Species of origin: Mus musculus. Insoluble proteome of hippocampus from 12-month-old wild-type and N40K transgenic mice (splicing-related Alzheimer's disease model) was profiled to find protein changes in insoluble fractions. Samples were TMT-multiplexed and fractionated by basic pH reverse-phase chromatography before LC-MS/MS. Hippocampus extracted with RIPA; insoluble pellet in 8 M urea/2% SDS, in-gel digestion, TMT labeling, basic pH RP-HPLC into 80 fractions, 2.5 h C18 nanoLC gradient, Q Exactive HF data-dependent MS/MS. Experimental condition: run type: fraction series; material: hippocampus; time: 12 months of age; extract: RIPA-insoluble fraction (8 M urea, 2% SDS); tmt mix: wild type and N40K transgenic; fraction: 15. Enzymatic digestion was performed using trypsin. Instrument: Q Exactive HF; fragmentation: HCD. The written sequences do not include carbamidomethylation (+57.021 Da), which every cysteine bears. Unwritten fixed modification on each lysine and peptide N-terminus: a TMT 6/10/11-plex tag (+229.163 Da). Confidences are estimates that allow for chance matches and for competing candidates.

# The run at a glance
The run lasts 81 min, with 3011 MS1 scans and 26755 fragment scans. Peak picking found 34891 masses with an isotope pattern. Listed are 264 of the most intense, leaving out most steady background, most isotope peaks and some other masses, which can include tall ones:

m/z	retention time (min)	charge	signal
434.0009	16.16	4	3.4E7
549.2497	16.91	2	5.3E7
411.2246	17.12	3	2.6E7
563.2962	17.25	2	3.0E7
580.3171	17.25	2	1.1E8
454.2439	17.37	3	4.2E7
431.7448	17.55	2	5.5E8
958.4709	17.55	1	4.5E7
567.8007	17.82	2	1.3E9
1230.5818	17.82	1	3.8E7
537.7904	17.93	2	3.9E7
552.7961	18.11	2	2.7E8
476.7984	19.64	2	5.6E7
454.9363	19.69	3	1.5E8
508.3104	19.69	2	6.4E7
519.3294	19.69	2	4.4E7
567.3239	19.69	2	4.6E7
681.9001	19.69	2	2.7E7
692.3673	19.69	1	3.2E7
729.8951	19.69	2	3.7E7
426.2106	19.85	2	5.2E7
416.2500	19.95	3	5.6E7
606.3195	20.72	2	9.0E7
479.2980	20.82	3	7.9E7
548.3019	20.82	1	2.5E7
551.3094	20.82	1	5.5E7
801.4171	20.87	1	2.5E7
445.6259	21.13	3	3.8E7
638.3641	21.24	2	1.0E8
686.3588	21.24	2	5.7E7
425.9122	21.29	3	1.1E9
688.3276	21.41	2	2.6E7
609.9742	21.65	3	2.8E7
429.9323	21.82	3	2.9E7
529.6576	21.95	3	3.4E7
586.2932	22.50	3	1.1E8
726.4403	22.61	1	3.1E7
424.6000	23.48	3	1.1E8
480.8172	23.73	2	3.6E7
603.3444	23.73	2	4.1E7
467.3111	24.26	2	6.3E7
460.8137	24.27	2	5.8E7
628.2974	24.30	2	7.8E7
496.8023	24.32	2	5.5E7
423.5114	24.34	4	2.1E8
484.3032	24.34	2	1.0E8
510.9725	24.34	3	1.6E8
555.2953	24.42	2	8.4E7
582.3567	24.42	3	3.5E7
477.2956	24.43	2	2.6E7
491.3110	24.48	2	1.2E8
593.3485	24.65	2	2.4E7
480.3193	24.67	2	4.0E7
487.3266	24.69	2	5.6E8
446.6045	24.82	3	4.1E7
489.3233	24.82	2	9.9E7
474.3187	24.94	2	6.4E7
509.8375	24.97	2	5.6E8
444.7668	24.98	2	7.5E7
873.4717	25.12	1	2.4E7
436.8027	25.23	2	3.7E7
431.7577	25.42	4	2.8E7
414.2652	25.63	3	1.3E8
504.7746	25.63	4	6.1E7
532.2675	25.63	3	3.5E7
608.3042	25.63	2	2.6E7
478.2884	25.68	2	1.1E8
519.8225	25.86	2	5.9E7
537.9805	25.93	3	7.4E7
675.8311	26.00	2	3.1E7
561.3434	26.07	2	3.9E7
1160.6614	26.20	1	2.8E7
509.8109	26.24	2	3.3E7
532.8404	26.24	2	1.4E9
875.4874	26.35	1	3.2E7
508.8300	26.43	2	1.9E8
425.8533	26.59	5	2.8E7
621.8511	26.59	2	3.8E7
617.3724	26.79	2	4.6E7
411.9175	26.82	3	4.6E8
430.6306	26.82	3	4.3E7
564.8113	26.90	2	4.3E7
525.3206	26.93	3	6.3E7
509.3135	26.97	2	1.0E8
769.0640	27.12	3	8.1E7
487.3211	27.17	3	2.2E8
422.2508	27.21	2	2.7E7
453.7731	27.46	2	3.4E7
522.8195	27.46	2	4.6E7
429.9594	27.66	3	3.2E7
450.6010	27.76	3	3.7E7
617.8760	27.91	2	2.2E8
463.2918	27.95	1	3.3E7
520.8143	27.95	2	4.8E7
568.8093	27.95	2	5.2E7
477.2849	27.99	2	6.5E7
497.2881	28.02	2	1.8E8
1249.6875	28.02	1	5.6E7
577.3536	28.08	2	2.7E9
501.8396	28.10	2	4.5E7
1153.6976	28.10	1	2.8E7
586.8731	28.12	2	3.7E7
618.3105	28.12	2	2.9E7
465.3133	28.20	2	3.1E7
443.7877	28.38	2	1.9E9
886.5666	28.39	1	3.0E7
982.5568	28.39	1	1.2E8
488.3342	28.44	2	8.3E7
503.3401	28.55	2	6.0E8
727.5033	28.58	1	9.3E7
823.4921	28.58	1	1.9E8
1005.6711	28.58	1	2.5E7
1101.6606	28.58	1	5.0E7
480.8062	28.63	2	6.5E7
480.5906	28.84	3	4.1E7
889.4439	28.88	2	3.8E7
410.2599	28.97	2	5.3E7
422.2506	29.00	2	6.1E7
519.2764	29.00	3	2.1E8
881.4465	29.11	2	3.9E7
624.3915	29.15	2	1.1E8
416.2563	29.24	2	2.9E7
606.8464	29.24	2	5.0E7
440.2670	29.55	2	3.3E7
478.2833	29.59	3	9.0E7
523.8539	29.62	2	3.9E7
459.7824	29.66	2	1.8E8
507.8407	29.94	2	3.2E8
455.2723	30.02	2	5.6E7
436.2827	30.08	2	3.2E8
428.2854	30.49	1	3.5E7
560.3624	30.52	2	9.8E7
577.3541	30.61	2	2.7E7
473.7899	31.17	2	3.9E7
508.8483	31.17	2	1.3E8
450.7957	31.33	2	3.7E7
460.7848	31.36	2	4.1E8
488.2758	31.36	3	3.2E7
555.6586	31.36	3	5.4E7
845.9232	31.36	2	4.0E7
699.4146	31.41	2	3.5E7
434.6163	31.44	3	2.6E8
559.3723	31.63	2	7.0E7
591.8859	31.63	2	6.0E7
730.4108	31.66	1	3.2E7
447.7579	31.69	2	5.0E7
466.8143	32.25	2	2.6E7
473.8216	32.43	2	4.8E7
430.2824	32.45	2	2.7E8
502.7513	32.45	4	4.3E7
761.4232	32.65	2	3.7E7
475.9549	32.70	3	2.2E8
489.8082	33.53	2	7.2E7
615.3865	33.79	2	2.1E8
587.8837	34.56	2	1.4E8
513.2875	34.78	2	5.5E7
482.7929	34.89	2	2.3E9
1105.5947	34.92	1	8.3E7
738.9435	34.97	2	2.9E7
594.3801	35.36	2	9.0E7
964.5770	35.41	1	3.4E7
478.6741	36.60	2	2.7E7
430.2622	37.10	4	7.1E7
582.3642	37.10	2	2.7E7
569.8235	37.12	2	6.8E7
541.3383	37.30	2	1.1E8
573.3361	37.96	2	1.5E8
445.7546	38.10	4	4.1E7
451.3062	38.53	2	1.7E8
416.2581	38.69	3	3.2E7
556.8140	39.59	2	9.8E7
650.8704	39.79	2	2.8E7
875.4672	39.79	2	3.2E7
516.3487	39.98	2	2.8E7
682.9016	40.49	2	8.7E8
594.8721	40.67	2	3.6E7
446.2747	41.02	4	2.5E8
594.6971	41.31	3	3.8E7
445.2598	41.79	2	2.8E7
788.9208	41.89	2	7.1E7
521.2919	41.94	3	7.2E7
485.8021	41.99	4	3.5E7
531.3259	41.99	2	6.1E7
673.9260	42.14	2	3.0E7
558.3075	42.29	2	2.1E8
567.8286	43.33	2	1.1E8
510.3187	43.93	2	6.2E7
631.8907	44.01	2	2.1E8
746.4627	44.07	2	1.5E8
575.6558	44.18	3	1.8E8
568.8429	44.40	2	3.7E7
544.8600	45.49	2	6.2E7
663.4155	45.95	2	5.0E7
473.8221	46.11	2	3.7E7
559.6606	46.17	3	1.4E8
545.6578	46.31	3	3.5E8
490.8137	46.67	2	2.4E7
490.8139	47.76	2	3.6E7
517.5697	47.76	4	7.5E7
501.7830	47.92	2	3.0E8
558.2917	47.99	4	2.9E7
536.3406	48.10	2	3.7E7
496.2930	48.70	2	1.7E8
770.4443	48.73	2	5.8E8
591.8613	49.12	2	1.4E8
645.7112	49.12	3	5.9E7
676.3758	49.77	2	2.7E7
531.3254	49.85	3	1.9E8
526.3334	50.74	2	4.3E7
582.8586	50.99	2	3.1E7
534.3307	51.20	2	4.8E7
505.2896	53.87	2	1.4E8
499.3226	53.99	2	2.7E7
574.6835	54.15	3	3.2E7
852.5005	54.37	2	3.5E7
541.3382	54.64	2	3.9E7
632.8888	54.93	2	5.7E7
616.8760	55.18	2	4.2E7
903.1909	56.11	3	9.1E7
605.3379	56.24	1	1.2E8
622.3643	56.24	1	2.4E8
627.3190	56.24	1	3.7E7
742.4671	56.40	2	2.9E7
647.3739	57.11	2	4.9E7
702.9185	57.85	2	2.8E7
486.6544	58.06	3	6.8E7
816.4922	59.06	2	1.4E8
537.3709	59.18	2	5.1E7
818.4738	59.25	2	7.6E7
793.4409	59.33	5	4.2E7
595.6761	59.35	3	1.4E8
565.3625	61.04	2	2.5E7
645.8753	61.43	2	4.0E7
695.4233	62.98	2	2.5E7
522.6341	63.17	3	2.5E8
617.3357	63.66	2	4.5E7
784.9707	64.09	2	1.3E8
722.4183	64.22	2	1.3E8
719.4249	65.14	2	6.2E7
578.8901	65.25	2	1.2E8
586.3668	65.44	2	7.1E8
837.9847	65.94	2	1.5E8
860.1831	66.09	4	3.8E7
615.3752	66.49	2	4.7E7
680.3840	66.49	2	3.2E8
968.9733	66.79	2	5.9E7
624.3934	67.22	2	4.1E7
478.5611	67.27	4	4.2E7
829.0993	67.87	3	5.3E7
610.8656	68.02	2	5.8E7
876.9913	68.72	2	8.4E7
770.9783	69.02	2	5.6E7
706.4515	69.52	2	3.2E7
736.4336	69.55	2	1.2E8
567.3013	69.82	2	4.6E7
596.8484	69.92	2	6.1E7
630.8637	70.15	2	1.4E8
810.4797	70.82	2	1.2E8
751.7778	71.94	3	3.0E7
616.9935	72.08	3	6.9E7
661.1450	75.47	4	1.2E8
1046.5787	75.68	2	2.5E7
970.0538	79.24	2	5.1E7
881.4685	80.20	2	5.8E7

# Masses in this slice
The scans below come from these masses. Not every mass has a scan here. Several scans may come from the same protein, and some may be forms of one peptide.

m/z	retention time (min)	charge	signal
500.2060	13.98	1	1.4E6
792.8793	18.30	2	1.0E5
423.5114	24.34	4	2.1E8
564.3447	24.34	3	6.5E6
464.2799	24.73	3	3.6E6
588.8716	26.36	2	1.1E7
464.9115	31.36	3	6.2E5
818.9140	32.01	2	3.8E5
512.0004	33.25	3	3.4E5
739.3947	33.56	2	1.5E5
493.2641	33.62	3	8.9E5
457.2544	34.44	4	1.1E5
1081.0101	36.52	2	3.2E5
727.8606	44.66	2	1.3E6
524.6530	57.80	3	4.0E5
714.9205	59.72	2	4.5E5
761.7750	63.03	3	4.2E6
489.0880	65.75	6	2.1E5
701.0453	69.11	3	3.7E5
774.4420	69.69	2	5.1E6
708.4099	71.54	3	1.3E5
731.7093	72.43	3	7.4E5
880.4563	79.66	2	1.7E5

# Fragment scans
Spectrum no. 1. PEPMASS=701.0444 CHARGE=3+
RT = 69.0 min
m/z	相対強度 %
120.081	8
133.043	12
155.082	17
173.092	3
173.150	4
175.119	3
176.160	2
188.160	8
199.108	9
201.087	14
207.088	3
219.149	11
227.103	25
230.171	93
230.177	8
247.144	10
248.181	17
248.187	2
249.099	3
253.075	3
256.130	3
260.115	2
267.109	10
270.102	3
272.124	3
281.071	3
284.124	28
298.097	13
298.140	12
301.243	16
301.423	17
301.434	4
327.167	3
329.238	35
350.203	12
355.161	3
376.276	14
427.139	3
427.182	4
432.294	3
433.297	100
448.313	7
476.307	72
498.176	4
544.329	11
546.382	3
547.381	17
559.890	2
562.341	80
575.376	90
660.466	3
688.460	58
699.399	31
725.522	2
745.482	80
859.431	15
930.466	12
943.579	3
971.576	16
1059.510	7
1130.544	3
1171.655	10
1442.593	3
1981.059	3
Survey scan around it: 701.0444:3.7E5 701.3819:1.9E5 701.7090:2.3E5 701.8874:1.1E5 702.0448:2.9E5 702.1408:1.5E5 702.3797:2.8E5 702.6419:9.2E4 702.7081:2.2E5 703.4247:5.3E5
Explained peaks:
376.276	y1 +K
433.297	y2 +G
562.341	y3 +E
699.399	y4 +H
350.203	y4^2
859.431	y5 +C
930.466	y6 +A
1059.510	y7 +E
1130.544	y8 +A
329.238	b1 +V
476.307	b2 +F
575.376	b3 +V
688.460	b4 +L
745.482	b5 +G
971.576	b7 +PE
1171.655	b9 +AE
544.329	y3-H2O
301.243	a1
448.313	a2
547.381	a3
660.466	a4
943.579	a7
155.082	GP internal
173.092	EA-CO internal
199.108	PE-CO internal
201.087	EA internal
219.149	FV-CO internal
227.103	PE internal
247.144	FV internal
249.099	HE-H2O internal
267.109	HE internal
270.102	CH-CO internal
272.124	AEA internal
284.124	GPE internal
298.097	CH internal
298.140	PEA internal
355.161	GPEA internal
427.139	CHE internal
427.182	PEAE internal
498.176	EACH internal
120.081	imm. F
133.043	imm. C(cam)
230.171	cleaved tag
Candidate peptides:
  VFVLGPEAEACHEGK - very high
Protein: Splicing factor, arginine/serine-rich 19 (Scaf1, Q5U4C3)

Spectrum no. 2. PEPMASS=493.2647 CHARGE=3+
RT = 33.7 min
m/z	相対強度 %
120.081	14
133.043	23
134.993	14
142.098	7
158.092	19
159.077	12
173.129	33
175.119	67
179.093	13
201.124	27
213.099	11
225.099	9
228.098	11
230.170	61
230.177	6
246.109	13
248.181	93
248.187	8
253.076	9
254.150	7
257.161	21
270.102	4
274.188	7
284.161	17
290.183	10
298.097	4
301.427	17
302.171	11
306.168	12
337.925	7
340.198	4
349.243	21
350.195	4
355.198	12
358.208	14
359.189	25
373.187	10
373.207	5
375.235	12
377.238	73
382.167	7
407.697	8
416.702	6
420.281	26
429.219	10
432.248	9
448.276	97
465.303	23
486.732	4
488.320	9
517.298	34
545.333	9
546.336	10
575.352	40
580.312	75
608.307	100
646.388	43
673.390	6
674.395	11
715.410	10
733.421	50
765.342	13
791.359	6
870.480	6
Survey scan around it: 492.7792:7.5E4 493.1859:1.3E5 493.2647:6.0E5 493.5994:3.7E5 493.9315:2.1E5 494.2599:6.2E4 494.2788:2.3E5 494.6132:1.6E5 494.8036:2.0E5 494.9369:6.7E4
Explained peaks:
175.119	y1 +R
274.188	y2 +V
375.235	y3 +T
488.320	y4 +L
575.352	y5 +S
646.388	y6 +A
733.421	y7 +S
870.480	y8 +H
377.238	b1 +F
448.276	b2 +A
608.307	b3 +C
373.187	b4^2 +H
416.702	b5^2 +S
158.092	y1-NH3
257.161	y2-NH3
358.208	y3-NH3
715.410	y7-H2O
407.697	b5-H2O^2
486.732	b7-H2O^2
349.243	a1
420.281	a2
580.312	a3
159.077	SA internal
173.129	SL-CO internal
201.124	SL internal
225.099	HS internal
228.098	SAS-H2O internal
246.109	SAS internal
270.102	CH-CO internal
284.161	SLT-H2O internal
298.097	CH internal
302.171	SLT internal
373.207	ASLT internal
120.081	imm. F
133.043	imm. C(cam)
230.170	cleaved tag
Candidate peptides:
  FACHSASLTVR - very high
Protein: Non-POU domain-containing octamer-binding protein (Nono, Q99K48)

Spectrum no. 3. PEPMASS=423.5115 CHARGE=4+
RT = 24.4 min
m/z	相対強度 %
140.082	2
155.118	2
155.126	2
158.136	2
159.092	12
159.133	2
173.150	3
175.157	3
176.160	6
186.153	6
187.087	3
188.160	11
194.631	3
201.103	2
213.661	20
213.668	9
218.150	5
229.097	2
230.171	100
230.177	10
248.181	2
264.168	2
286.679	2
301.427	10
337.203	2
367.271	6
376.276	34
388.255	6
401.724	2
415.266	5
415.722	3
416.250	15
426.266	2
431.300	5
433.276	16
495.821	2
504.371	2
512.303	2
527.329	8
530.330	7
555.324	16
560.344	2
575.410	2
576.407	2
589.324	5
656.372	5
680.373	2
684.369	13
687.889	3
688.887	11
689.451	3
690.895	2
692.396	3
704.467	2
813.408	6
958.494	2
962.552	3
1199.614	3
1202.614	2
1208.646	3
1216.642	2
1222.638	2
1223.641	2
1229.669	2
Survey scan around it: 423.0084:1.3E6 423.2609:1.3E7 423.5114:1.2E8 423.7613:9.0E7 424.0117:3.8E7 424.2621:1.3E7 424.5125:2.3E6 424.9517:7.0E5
Explained peaks:
376.276	y1 +K
367.271	y2^2 +K
431.300	y3^2 +Q
495.821	y4^2 +E
560.344	y5^2 +E
416.250	b1 +W
286.679	b2^2 +R
415.722	b4^2 +EE
958.494	b5 +Q
555.324	b2-NH3
684.369	b3-NH3
813.408	b4-NH3
388.255	a1
159.092	imm. W
230.171	cleaved tag
Candidate peptides:
  WREEQKK - very high
Protein: Clathrin light chain B (Cltb, Q6IRU5) (or a close relative)

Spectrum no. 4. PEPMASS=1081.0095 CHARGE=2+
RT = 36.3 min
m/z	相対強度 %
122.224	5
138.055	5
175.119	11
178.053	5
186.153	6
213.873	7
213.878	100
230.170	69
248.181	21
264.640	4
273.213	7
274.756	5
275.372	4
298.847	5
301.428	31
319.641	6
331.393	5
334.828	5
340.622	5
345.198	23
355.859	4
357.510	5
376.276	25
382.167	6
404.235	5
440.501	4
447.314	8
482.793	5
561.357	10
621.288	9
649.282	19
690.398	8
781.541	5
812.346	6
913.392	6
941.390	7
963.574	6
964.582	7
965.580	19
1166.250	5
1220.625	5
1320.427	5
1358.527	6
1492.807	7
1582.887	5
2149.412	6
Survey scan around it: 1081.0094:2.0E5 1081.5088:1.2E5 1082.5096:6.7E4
Explained peaks:
376.276	y1 +K
447.314	y2 +A
561.357	y3 +N
690.398	y4 +E
1220.625	y9
345.198	b1 +D
649.282	b4 +SGC
812.346	b5 +Y
941.390	b6 +E
1358.527	b10
404.235	a2
621.288	a4
913.392	a6
230.170	cleaved tag
Candidate peptides:
  DSGCYESSENLENAK - very high
Protein: SAM and SH3 domain-containing protein 1 (Sash1, P59808)

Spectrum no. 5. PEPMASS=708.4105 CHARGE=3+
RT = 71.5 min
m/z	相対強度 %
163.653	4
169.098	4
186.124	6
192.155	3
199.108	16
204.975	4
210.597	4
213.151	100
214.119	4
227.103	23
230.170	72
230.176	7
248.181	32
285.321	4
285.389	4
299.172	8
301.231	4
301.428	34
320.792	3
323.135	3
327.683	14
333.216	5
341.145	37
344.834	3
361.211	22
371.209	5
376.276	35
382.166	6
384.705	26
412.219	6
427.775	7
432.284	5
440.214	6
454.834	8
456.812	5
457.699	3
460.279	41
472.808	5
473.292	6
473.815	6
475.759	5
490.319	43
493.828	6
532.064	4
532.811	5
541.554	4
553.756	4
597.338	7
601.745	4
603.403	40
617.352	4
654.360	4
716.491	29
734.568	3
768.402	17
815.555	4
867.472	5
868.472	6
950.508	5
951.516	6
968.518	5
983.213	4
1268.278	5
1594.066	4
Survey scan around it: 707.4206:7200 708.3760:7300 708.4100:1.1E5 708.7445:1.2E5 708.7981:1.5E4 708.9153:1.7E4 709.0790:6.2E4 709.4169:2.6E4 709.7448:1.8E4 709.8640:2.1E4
Explained peaks:
376.276	y1 +K
490.319	y2 +N
603.403	y3 +L
716.491	y4 +I
815.555	y5 +V
361.211	b1 +M
460.279	b2 +V
597.338	b3 +H
299.172	b3^2
654.360	b4 +G
327.683	b4^2
768.402	b5 +N
384.705	b5^2
867.472	b6 +V
968.518	b7 +T
473.292	y2-NH3
950.508	b7-H2O
475.759	b7-H2O^2
333.216	a1
432.284	a2
186.124	NV-CO internal
199.108	TP internal
214.119	NV internal
227.103	PE internal
323.135	PEN-H2O internal
341.145	PEN internal
412.219	NVTP internal
440.214	PENV internal
230.170	cleaved tag
951.516	b7-H2O iso1
Candidate peptides:
  MVHGNVTPENVILNK - very high
Protein: SCY1-like protein 2 (Scyl2, Q8CFE4)

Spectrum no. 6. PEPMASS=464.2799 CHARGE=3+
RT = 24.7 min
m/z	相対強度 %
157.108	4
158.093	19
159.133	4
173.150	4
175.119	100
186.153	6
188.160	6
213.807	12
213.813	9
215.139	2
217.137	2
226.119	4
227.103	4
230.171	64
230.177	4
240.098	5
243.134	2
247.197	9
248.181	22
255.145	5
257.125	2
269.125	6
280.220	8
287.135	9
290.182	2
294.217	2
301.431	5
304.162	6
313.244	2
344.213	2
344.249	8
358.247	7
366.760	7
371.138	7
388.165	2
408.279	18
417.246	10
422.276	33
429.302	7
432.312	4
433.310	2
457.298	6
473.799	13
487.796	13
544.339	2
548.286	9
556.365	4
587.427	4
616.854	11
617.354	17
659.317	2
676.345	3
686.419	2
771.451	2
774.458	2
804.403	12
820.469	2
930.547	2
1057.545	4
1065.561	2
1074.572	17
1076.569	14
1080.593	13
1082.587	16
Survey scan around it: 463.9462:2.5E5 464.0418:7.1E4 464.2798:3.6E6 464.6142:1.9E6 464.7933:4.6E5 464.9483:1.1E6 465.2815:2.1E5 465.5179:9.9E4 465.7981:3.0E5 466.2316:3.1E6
Explained peaks:
175.119	y1 +R
304.162	y2 +E
417.246	y3 +L
548.286	y4 +M
676.345	y5 +Q
226.119	y5^3
804.403	y6 +Q
587.427	b1 +K
294.217	b1^2
358.247	b2^2 +Q
422.276	b3^2 +Q
487.796	b4^2 +M
544.339	b5^2 +L
157.108	y1-H2O
158.093	y1-NH3
287.135	y2-NH3
659.317	y5-NH3
388.165	QQM internal
230.171	cleaved tag
Candidate peptides:
  KQQMLER - very high
Protein: Spectrin beta chain (Sptbn2, Q68FG2)

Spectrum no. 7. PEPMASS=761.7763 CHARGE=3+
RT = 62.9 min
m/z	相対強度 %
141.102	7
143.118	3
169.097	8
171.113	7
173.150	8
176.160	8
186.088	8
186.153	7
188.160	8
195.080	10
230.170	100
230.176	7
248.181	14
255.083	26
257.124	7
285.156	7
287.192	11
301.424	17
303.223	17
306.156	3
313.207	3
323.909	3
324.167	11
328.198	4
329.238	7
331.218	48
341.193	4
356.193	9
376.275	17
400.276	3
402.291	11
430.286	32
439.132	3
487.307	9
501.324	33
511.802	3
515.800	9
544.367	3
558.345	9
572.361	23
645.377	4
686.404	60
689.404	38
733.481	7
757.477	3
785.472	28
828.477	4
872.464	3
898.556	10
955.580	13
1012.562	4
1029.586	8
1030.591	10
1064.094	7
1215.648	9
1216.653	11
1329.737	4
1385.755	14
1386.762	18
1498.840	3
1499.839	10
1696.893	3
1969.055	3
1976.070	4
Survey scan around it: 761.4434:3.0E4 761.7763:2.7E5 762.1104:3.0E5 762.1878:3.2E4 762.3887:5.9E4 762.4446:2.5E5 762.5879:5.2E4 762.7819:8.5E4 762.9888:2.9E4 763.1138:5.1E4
Explained peaks:
376.275	y1 +K
689.404	y4 +PSE
1029.586	y7 +PSR
1215.648	y9 +GE
1385.755	y11 +GI
1498.840	y12 +I
331.218	b1 +T
430.286	b2 +V
501.324	b3 +A
572.361	b4 +A
686.404	b5 +N
785.472	b6 +V
898.556	b7 +I
955.580	b8 +G
487.307	y2-H2O
828.477	y5-NH3
1012.562	y7-NH3
303.223	a1
402.291	a2
544.367	a4
757.477	a6
143.118	VA-CO internal
171.113	VA internal
186.088	AN internal
257.124	AAN internal
285.156	ANV internal
341.193	PSR internal
356.193	VAAN internal
230.170	cleaved tag
1030.591	y7 iso1
1216.653	y9 iso1
1386.762	y11 iso1
Candidate peptides:
  TVAANVIGIGEPSRPSEK - very high
Protein: Contactin-4 (Cntn4, Q69Z26)

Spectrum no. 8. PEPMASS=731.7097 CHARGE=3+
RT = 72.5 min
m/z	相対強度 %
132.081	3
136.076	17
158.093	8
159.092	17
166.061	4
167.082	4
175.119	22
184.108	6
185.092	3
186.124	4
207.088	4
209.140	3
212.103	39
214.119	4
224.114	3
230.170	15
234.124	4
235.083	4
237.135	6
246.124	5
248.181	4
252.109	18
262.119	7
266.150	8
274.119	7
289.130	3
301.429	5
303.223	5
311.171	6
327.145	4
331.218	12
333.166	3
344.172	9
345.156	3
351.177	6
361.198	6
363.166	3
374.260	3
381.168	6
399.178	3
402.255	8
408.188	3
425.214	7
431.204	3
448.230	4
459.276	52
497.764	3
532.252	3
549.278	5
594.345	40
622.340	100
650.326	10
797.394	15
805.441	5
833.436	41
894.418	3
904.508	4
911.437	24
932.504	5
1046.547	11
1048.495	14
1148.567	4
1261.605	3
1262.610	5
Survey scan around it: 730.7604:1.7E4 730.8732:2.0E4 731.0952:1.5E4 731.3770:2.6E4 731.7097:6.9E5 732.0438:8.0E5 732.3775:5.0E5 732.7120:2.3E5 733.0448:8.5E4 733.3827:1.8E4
Explained peaks:
175.119	y1 +R
361.198	y2 +W
448.230	y3 +S
549.278	y4 +T
650.326	y5 +T
797.394	y6 +F
911.437	y7 +N
1048.495	y8 +H
1261.605	y10 +NV
331.218	b1 +T
402.255	b2 +A
459.276	b3 +G
622.340	b4 +Y
833.436	b6 +PN
932.504	b7 +V
1046.547	b8 +N
158.093	y1-NH3
344.172	y2-NH3
431.204	y3-NH3
532.252	y4-NH3
894.418	y7-NH3
303.223	a1
374.260	a2
594.345	a4
805.441	a6
904.508	a7
184.108	PN-CO internal
186.124	NV-CO internal
209.140	VH-CO internal
212.103	PN internal
214.119	NV internal
224.114	HN-CO internal
234.124	NF-CO internal
237.135	VH internal
246.124	SW-CO internal
252.109	HN internal
262.119	NF internal
274.119	SW internal
311.171	PNV internal
345.156	NFT-H2O internal
351.177	NVH internal
363.166	NFT internal
399.178	HNF internal
425.214	PNVN internal
136.076	imm. Y
159.092	imm. W
230.170	cleaved tag
Candidate peptides:
  TAGYPNVNVHNFTTSWR - very high
Protein: Spectrin beta chain (Sptbn2, Q68FG2)

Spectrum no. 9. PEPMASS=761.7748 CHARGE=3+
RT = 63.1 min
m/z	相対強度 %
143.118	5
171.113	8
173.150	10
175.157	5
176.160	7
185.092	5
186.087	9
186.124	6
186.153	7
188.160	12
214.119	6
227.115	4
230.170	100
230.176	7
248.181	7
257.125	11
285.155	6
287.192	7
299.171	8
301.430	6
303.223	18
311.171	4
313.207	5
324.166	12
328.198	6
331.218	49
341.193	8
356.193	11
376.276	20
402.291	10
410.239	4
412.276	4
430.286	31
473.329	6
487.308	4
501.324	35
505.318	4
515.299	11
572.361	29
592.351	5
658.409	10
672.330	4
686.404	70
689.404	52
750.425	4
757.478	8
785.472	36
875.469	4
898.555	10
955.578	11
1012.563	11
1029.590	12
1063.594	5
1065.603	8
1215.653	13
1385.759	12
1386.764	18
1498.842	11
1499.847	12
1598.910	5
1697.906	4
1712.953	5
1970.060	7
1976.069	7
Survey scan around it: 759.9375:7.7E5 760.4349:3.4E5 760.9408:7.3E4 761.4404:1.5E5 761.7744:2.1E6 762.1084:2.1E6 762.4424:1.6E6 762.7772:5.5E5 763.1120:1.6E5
Same precursor as scan 7 and at about the same time. The peaks in common include that scan's b7, b8, y1, y4, y7, y9, y11 and y12.
Explained peaks:
376.276	y1 +K
505.318	y2 +E
592.351	y3 +S
689.404	y4 +P
1029.590	y7 +PSR
515.299	y7^2
1215.653	y9 +GE
1385.759	y11 +GI
1498.842	y12 +I
331.218	b1 +T
430.286	b2 +V
501.324	b3 +A
572.361	b4 +A
686.404	b5 +N
785.472	b6 +V
898.555	b7 +I
955.578	b8 +G
487.308	y2-H2O
1012.563	y7-NH3
412.276	b2-H2O
303.223	a1
402.291	a2
473.329	a3
658.409	a5
757.478	a6
143.118	VA-CO internal
171.113	VA internal
185.092	PS internal
186.087	AN internal
186.124	NV-CO internal
214.119	NV internal
257.125	AAN internal
285.155	ANV internal
341.193	PSR internal
356.193	VAAN internal
230.170	cleaved tag
1386.764	y11 iso1
1499.847	y12 iso1
Candidate peptides:
  TVAANVIGIGEPSRPSEK - very high
Protein: Contactin-4 (Cntn4, Q69Z26)

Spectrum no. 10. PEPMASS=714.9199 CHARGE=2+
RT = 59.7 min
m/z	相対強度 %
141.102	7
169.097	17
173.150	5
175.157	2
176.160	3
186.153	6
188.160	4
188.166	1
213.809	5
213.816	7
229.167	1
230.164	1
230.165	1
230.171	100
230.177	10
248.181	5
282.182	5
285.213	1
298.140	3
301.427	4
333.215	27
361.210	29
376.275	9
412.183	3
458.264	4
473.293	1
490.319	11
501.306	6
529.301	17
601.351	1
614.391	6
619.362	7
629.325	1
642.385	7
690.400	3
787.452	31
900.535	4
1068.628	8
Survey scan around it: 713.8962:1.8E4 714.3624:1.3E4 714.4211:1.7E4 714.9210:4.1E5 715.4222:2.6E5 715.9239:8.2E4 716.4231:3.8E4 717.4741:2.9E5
Explained peaks:
376.275	y1 +K
490.319	y2 +N
619.362	y3 +E
690.400	y4 +A
787.452	y5 +P
900.535	y6 +L
1068.628	y8 +PA
361.210	b1 +M
458.264	b2 +P
529.301	b3 +A
642.385	b4 +L
473.293	y2-NH3
601.351	y3-H2O
333.215	a1
501.306	a3
614.391	a4
141.102	PA-CO internal
169.097	PA internal
282.182	PAL internal
298.140	PAE internal
412.183	PAEN internal
230.171	cleaved tag
Candidate peptides:
  MPALPAENK - very high
Protein: Centrosomal protein of 41 kDa (Cep41, Q99NF3)

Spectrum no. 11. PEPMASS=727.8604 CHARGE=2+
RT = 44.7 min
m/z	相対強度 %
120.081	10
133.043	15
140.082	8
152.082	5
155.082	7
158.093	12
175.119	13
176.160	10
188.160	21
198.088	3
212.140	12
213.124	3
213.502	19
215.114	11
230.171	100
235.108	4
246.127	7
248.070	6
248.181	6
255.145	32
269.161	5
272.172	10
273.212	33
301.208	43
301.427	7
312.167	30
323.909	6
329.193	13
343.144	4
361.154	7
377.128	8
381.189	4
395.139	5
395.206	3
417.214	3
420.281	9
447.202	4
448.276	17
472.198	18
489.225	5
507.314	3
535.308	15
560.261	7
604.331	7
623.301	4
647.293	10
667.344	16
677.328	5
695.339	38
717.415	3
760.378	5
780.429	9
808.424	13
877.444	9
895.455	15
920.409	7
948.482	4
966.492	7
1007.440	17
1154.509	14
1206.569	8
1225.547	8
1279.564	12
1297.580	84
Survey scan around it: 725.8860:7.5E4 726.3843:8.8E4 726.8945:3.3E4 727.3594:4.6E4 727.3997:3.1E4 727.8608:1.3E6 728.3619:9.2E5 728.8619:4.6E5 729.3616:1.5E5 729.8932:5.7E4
Explained peaks:
175.119	y1 +R
272.172	y2 +P
329.193	y3 +G
489.225	y4 +C
560.261	y5 +A
647.293	y6 +S
760.378	y7 +I
920.409	y8 +C
1007.440	y9 +S
1154.509	y10 +F
301.208	b1 +A
448.276	b2 +F
535.308	b3 +S
695.339	b4 +C
808.424	b5 +I
895.455	b6 +S
966.492	b7 +A
158.093	y1-NH3
255.145	y2-NH3
312.167	y3-NH3
472.198	y4-NH3
677.328	b4-H2O
877.444	b6-H2O
948.482	b7-H2O
273.212	a1
420.281	a2
507.314	a3
667.344	a4
780.429	a5
155.082	GP internal
235.108	FS internal
248.070	SC internal
343.144	SCI-H2O internal
361.154	SCI internal
377.128	FSC-H2O internal
395.139	FSC internal
120.081	imm. F
133.043	imm. C(cam)
230.171	cleaved tag
Candidate peptides:
  AFSCISACGPR - very high

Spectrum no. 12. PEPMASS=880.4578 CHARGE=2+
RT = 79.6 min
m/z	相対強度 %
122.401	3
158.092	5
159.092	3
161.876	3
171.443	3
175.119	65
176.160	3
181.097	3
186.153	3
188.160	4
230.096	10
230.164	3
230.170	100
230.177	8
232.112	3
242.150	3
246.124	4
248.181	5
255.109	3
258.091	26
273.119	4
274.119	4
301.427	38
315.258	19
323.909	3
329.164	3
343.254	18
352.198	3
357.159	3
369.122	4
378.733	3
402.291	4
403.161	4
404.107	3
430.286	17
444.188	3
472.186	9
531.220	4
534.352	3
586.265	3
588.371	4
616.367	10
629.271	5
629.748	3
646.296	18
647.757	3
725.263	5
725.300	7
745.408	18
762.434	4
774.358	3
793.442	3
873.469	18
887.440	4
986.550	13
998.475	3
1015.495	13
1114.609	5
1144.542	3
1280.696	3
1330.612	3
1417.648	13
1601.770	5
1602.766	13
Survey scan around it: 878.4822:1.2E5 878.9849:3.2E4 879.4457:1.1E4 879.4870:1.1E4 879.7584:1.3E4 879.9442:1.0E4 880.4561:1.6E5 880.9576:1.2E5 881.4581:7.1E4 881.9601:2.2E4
Explained peaks:
175.119	y1 +R
646.296	y5
774.358	y6 +Q
887.440	y7 +L
1015.495	y8 +Q
1144.542	y9 +E
1330.612	y10 +W
1417.648	y11 +S
343.254	b1 +L
430.286	b2 +S
616.367	b3 +W
745.408	b4 +E
873.469	b5 +Q
986.550	b6 +L
1114.609	b7 +Q
158.092	y1-NH3
273.119	y2-NH3
629.271	y5-NH3
998.475	y8-NH3
315.258	a1
402.291	a2
588.371	a3
230.096	PC-CO internal
242.150	QL internal
246.124	SW-CO internal
258.091	PC internal
274.119	SW internal
357.159	PCV internal
403.161	SWE internal
444.188	WEQ internal
472.186	PCVD internal
531.220	SWEQ internal
159.092	imm. W
230.170	cleaved tag
Candidate peptides:
  LSWEQLQPCVDR - very high
Protein: L-fucose kinase (Fcsk, Q7TMC8)

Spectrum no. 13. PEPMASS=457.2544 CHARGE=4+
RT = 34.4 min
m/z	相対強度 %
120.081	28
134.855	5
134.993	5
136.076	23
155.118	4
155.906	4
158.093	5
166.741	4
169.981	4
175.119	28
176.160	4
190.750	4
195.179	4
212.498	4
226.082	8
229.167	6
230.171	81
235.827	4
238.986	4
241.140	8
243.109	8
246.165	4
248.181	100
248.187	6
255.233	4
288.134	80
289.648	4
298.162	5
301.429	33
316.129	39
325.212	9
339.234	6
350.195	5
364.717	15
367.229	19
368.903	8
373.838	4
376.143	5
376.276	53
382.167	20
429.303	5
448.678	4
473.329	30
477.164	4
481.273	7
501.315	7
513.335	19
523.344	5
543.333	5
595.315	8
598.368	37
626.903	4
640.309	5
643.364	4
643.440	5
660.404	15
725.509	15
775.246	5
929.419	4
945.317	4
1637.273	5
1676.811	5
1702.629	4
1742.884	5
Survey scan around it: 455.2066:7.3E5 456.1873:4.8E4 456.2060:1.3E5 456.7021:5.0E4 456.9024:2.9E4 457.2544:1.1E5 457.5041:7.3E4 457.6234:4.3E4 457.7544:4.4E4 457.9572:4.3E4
Explained peaks:
376.276	y1 +K
513.335	y2 +H
660.404	y3 +F
367.229	b1 +H
481.273	b2 +N
241.140	b2^2
595.315	b3 +N
298.162	b3^2
289.648	b3-NH3^2
339.234	a1
120.081	imm. F
230.171	cleaved tag
Candidate peptides:
  HNNVNQMVFHK - moderate
Protein: Tyrosine-protein kinase JAK2 (Jak2, Q62120), if the peptide is right

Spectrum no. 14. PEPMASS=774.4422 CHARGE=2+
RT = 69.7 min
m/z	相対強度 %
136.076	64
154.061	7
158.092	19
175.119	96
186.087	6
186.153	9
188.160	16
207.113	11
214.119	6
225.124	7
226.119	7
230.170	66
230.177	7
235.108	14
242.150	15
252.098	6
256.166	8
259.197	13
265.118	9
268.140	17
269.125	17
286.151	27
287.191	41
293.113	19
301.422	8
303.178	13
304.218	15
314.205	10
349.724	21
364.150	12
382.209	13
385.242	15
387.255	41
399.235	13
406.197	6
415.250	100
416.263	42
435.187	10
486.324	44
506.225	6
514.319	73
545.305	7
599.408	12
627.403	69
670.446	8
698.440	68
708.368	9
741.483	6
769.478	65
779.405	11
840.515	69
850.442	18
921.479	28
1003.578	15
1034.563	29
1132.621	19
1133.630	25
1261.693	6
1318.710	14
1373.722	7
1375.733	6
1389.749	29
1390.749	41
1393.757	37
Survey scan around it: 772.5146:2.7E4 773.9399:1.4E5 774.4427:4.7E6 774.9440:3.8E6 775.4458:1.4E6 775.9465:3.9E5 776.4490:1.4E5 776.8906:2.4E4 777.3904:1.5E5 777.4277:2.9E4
Explained peaks:
175.119	y1 +R
303.178	y2 +Q
416.263	y3 +L
545.305	y4 +E
708.368	y5 +Y
779.405	y6 +A
850.442	y7 +A
921.479	y8 +A
1034.563	y9 +L
1133.630	y10 +V
1261.693	y11 +Q
287.191	b1 +G
415.250	b2 +Q
514.319	b3 +V
627.403	b4 +L
698.440	b5 +A
769.478	b6 +A
840.515	b7 +A
1003.578	b8 +Y
1132.621	b9 +E
158.092	y1-NH3
286.151	y2-NH3
399.235	y3-NH3
259.197	a1
387.255	a2
486.324	a3
599.408	a4
670.446	a5
741.483	a6
207.113	AY-CO internal
214.119	AAA internal
235.108	AY internal
242.150	LQ internal
256.166	LAA internal
265.118	YE-CO internal
293.113	YE internal
364.150	AYE internal
406.197	YEL internal
435.187	AAYE internal
136.076	imm. Y
230.170	cleaved tag
Candidate peptides:
  GQVLAAAYELQR - very high
Protein: Spectrin beta chain (Sptbn2, Q68FG2)

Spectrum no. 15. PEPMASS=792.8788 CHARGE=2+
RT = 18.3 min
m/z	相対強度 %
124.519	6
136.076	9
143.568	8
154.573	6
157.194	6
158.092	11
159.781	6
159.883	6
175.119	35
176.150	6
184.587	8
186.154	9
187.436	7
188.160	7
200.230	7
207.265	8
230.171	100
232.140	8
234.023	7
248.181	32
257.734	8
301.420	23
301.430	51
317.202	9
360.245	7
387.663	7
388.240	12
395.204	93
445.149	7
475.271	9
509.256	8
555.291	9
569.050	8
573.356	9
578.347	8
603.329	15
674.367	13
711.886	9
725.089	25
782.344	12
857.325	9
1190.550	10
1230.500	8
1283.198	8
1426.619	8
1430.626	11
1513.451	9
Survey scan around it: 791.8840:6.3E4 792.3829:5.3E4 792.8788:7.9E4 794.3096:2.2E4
Explained peaks:
175.119	y1 +R
232.140	y2 +G
395.204	y3 +Y
782.344	y7
317.202	b1 +S
388.240	b2 +A
475.271	b3 +S
603.329	b4 +Q
674.367	b5 +A
1190.550	b10
158.092	y1-NH3
360.245	a2
136.076	imm. Y
230.171	cleaved tag
Candidate peptides:
  SASQAEGSQDYGR - very high
Protein: Katanin-interacting protein (Katnip, Q8C753)

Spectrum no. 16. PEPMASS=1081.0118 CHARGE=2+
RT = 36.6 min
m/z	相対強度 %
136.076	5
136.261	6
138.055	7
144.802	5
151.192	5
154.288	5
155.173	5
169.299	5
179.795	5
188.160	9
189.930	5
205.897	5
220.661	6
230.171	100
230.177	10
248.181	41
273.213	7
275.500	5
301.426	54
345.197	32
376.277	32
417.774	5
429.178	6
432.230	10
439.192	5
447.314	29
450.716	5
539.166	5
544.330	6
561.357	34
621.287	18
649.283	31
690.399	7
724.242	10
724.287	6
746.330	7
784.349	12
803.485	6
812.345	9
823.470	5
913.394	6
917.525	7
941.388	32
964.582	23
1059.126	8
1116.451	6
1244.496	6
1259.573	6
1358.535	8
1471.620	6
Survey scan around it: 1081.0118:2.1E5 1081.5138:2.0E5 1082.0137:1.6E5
The same precursor as scan 4 and at about the same time. Shared peaks include scan 4's b4, b5, b6, b10, y1, y2, y3 and y4.
Explained peaks:
376.277	y1 +K
447.314	y2 +A
561.357	y3 +N
690.399	y4 +E
803.485	y5 +L
917.525	y6 +N
345.197	b1 +D
432.230	b2 +S
649.283	b4 +GC
812.345	b5 +Y
941.388	b6 +E
1244.496	b9 +SSE
1358.535	b10 +N
1471.620	b11 +L
544.330	y3-NH3
621.287	a4
784.349	a5
913.394	a6
136.076	imm. Y
230.171	cleaved tag
Candidate peptides:
  DSGCYESSENLENAK - very high
Protein: SAM and SH3 domain-containing protein 1 (Sash1, P59808)

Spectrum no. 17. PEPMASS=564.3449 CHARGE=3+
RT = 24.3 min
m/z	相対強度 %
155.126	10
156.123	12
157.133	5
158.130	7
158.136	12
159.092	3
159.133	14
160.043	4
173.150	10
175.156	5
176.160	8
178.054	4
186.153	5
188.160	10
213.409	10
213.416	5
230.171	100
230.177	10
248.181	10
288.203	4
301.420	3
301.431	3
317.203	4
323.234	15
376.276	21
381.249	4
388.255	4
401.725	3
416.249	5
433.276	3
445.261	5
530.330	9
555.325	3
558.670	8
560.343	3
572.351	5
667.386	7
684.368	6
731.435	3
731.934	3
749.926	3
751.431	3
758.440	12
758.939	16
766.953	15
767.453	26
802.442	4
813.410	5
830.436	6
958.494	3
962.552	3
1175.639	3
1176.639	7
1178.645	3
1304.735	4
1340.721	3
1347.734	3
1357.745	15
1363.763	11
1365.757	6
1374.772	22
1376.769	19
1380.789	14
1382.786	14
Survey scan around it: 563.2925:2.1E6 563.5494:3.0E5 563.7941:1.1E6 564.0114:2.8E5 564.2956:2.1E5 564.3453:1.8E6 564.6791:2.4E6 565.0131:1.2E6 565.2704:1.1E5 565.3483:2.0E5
The same neutral mass as scan 3, in a different charge state and at about the same time. Recurring here: that scan's b1, b5, y1 and y5^2.
Explained peaks:
376.276	y1 +K
560.343	y5^2
416.249	b1 +W
572.351	b2 +R
830.436	b4 +EE
958.494	b5 +Q
555.325	b2-NH3
684.368	b3-NH3
813.410	b4-NH3
388.255	a1
802.442	a4
558.670	p-NH3^3
159.092	imm. W
230.171	cleaved tag
Candidate peptides:
  WREEQKK - high
Protein: Clathrin light chain B (Cltb, Q6IRU5) (or a close relative)

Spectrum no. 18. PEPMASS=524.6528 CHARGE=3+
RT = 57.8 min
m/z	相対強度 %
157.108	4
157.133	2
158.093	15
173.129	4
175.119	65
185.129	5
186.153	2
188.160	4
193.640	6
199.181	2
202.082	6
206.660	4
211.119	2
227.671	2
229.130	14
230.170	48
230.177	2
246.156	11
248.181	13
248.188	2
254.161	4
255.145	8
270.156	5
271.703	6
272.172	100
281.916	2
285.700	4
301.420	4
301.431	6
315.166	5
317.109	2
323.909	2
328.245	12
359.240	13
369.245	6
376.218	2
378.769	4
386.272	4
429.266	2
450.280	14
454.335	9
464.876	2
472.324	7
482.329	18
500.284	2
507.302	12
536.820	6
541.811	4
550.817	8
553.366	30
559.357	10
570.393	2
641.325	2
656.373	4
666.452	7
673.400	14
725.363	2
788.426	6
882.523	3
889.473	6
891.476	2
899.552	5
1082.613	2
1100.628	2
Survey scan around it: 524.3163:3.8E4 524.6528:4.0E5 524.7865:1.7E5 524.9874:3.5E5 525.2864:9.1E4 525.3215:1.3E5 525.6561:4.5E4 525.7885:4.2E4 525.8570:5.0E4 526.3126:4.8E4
Explained peaks:
175.119	y1 +R
246.156	y2 +A
359.240	y3 +I
472.324	y4 +L
559.357	y5 +S
673.400	y6 +N
788.426	y7 +D
889.473	y8 +T
386.272	b1 +R
193.640	b1^2
570.393	b3 +IA
285.700	b3^2
899.552	b6 +LTD
450.280	b6^2
507.302	b7^2 +N
1100.628	b8 +S
550.817	b8^2
157.108	y1-H2O
158.093	y1-NH3
229.130	y2-NH3
656.373	y6-NH3
482.329	b2-NH3
553.366	b3-NH3
666.452	b4-NH3
882.523	b6-NH3
1082.613	b8-H2O
541.811	b8-H2O^2
157.133	IA-CO internal
185.129	IA internal
202.082	NS internal
315.166	NSL internal
317.109	DNS internal
230.170	cleaved tag
Candidate peptides:
  RIALTDNSLIAR - very high
Protein: Large ribosomal subunit protein uL30 (Rpl7, P14148)

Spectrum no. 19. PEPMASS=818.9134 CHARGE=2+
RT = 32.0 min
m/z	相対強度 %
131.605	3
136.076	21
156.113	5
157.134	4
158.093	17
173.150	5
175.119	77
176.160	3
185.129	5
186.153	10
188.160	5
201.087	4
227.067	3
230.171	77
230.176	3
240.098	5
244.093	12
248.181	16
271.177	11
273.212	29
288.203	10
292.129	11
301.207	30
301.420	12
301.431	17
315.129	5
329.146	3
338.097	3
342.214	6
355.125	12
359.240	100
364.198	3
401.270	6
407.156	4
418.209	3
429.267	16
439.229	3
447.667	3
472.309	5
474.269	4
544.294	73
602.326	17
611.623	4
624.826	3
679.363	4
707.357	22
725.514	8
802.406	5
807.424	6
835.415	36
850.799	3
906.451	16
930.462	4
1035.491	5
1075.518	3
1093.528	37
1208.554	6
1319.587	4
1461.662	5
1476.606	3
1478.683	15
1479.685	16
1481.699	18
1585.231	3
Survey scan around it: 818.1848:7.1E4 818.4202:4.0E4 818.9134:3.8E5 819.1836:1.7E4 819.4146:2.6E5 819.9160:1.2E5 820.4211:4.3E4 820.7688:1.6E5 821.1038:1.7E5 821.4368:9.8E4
Explained peaks:
175.119	y1 +R
288.203	y2 +L
359.240	y3 +A
474.269	y4 +D
602.326	y5 +Q
802.406	y7 +AE
930.462	y8 +Q
1093.528	y9 +Y
1208.554	y10 +D
301.207	b1 +A
429.267	b2 +Q
544.294	b3 +D
707.357	b4 +Y
835.415	b5 +Q
906.451	b6 +A
1035.491	b7 +E
158.093	y1-NH3
271.177	y2-NH3
342.214	y3-NH3
1075.518	y9-H2O
1319.587	y11-NH3
273.212	a1
401.270	a2
679.363	a4
807.424	a5
157.134	AL-CO internal
185.129	AL internal
201.087	AE internal
244.093	QD internal
292.129	YQ internal
315.129	QDA internal
329.146	QAE internal
407.156	QDY internal
136.076	imm. Y
230.171	cleaved tag
Candidate peptides:
  AQDYQAEQDALR - very high
Protein: Cilia- and flagella-associated protein 45 (Cfap45, Q9D9U9)

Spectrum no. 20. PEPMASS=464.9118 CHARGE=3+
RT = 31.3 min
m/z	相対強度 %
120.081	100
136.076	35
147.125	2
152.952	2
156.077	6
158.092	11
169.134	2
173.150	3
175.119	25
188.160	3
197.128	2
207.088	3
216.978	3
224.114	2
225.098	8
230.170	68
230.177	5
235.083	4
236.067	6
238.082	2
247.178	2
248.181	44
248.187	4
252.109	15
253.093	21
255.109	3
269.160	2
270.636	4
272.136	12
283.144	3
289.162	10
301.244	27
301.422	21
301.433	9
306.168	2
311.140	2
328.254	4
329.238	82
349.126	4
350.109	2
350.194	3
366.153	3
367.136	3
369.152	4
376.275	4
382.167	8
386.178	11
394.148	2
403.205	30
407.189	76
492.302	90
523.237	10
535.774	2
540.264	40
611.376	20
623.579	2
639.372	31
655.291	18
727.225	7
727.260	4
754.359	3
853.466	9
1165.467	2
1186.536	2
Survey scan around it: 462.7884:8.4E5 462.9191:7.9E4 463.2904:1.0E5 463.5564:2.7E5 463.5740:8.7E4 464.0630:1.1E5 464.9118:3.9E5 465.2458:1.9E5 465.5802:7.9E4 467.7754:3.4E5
Explained peaks:
175.119	y1 +R
289.162	y2 +N
403.205	y3 +N
540.264	y4 +H
270.636	y4^2
655.291	y5 +D
754.359	y6 +V
329.238	b1 +V
492.302	b2 +Y
639.372	b3 +F
853.466	b5 +VD
158.092	y1-NH3
272.136	y2-NH3
386.178	y3-NH3
523.237	y4-NH3
301.244	a1
611.376	a3
224.114	HN-CO internal
225.098	DH-CO internal
252.109	HN internal
253.093	DH internal
283.144	YF-CO internal
311.140	YF internal
366.153	HNN internal
367.136	DHN internal
120.081	imm. F
136.076	imm. Y
230.170	cleaved tag
Candidate peptides:
  VYFVDHNNR - very high
Protein: E3 ubiquitin-protein ligase SMURF2 (Smurf2, A2A5Z6)

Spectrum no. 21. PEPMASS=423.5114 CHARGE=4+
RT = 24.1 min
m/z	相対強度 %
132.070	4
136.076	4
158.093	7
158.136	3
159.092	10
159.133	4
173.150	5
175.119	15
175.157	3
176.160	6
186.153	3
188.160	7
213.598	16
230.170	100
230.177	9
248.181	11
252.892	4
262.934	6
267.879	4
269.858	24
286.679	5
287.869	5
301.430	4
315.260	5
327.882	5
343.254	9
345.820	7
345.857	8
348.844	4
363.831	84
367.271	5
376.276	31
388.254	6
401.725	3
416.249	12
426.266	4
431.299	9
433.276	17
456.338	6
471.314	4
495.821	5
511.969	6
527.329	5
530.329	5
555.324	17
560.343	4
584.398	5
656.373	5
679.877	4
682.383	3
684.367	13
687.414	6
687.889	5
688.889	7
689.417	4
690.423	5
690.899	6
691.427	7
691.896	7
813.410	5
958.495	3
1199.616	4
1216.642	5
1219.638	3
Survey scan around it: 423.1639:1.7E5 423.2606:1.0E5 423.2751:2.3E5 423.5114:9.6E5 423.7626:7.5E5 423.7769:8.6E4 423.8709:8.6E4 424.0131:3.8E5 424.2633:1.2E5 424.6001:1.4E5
Same precursor as scan 3 and at about the same time. Shared peaks include scan 3's b1, b2^2, b5, y1, y2^2, y3^2, y4^2 and y5^2.
Explained peaks:
376.276	y1 +K
367.271	y2^2 +K
431.299	y3^2 +Q
287.869	y3^3
495.821	y4^2 +E
560.343	y5^2 +E
416.249	b1 +W
286.679	b2^2 +R
958.495	b5 +EEQ
555.324	b2-NH3
684.367	b3-NH3
813.410	b4-NH3
388.254	a1
159.092	imm. W
230.170	cleaved tag
Candidate peptides:
  WREEQKK - very high
Protein: Clathrin light chain B (Cltb, Q6IRU5) (or a close relative)

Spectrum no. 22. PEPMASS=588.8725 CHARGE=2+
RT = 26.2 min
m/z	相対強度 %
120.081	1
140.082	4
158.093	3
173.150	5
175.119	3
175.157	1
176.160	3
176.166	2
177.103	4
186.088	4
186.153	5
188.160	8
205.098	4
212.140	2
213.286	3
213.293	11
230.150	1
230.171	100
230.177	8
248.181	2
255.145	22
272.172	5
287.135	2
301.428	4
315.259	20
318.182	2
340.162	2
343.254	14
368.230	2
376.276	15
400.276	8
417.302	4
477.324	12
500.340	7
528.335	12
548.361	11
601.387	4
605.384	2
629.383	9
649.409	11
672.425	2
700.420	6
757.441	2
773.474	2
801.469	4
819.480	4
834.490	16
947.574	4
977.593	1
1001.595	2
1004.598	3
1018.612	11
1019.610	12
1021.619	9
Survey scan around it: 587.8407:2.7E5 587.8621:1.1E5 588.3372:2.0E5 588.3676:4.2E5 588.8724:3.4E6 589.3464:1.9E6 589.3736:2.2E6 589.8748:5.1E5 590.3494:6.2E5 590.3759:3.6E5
Explained peaks:
376.276	y1 +K
477.324	y2 +T
548.361	y3 +A
649.409	y4 +T
834.490	y6 +GQ
343.254	b1 +I
400.276	b2 +G
528.335	b3 +Q
629.383	b4 +T
700.420	b5 +A
801.469	b6 +T
315.259	a1
500.340	a3
601.387	a4
672.425	a5
773.474	a6
287.135	GQT internal
230.171	cleaved tag
Candidate peptides:
  IGQTATK - very high
Protein: Protein kinase C epsilon type (Prkce, P16054)

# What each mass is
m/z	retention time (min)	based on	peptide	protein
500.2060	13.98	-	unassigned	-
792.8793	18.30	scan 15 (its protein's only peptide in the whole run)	SASQAEGSQDYGR	Katnip (rests on one peptide)
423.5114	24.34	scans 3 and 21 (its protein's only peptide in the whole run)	WREEQKK	Cltb (or a close relative) (rests on one peptide)
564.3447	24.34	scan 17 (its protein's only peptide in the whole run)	WREEQKK	Cltb (or a close relative) (rests on one peptide)
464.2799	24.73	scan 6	KQQMLER	Sptbn2
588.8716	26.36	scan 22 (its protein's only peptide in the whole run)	IGQTATK	Prkce (rests on one peptide)
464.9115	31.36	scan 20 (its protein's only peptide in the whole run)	VYFVDHNNR	Smurf2 (rests on one peptide)
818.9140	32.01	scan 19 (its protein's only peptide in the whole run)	AQDYQAEQDALR	Cfap45 (rests on one peptide)
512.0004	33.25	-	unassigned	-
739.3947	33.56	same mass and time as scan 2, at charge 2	FACHSASLTVR	Nono
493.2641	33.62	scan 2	FACHSASLTVR	Nono
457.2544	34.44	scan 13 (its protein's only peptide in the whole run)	HNNVNQMVFHK (uncertain)	Jak2, if the peptide is right (rests on one peptide)
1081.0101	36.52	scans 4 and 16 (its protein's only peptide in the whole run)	DSGCYESSENLENAK	Sash1 (rests on one peptide)
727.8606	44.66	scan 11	AFSCISACGPR	-
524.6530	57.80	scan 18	RIALTDNSLIAR	Rpl7
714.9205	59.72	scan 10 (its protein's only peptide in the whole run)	MPALPAENK	Cep41 (rests on one peptide)
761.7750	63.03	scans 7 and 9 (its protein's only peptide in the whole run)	TVAANVIGIGEPSRPSEK	Cntn4 (rests on one peptide)
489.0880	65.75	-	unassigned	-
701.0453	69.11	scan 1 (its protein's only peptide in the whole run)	VFVLGPEAEACHEGK	Scaf1 (rests on one peptide)
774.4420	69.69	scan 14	GQVLAAAYELQR	Sptbn2
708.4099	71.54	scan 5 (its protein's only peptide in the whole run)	MVHGNVTPENVILNK	Scyl2 (rests on one peptide)
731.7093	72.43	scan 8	TAGYPNVNVHNFTTSWR	Sptbn2
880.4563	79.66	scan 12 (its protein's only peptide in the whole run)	LSWEQLQPCVDR	Fcsk (rests on one peptide)

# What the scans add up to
- Scans 6, 8 and 14: 3 peptides of Spectrin beta chain (Sptbn2, Q68FG2). These scans cover residues 190-206, 1424-1430 and 1794-1805 of its 2388 residues.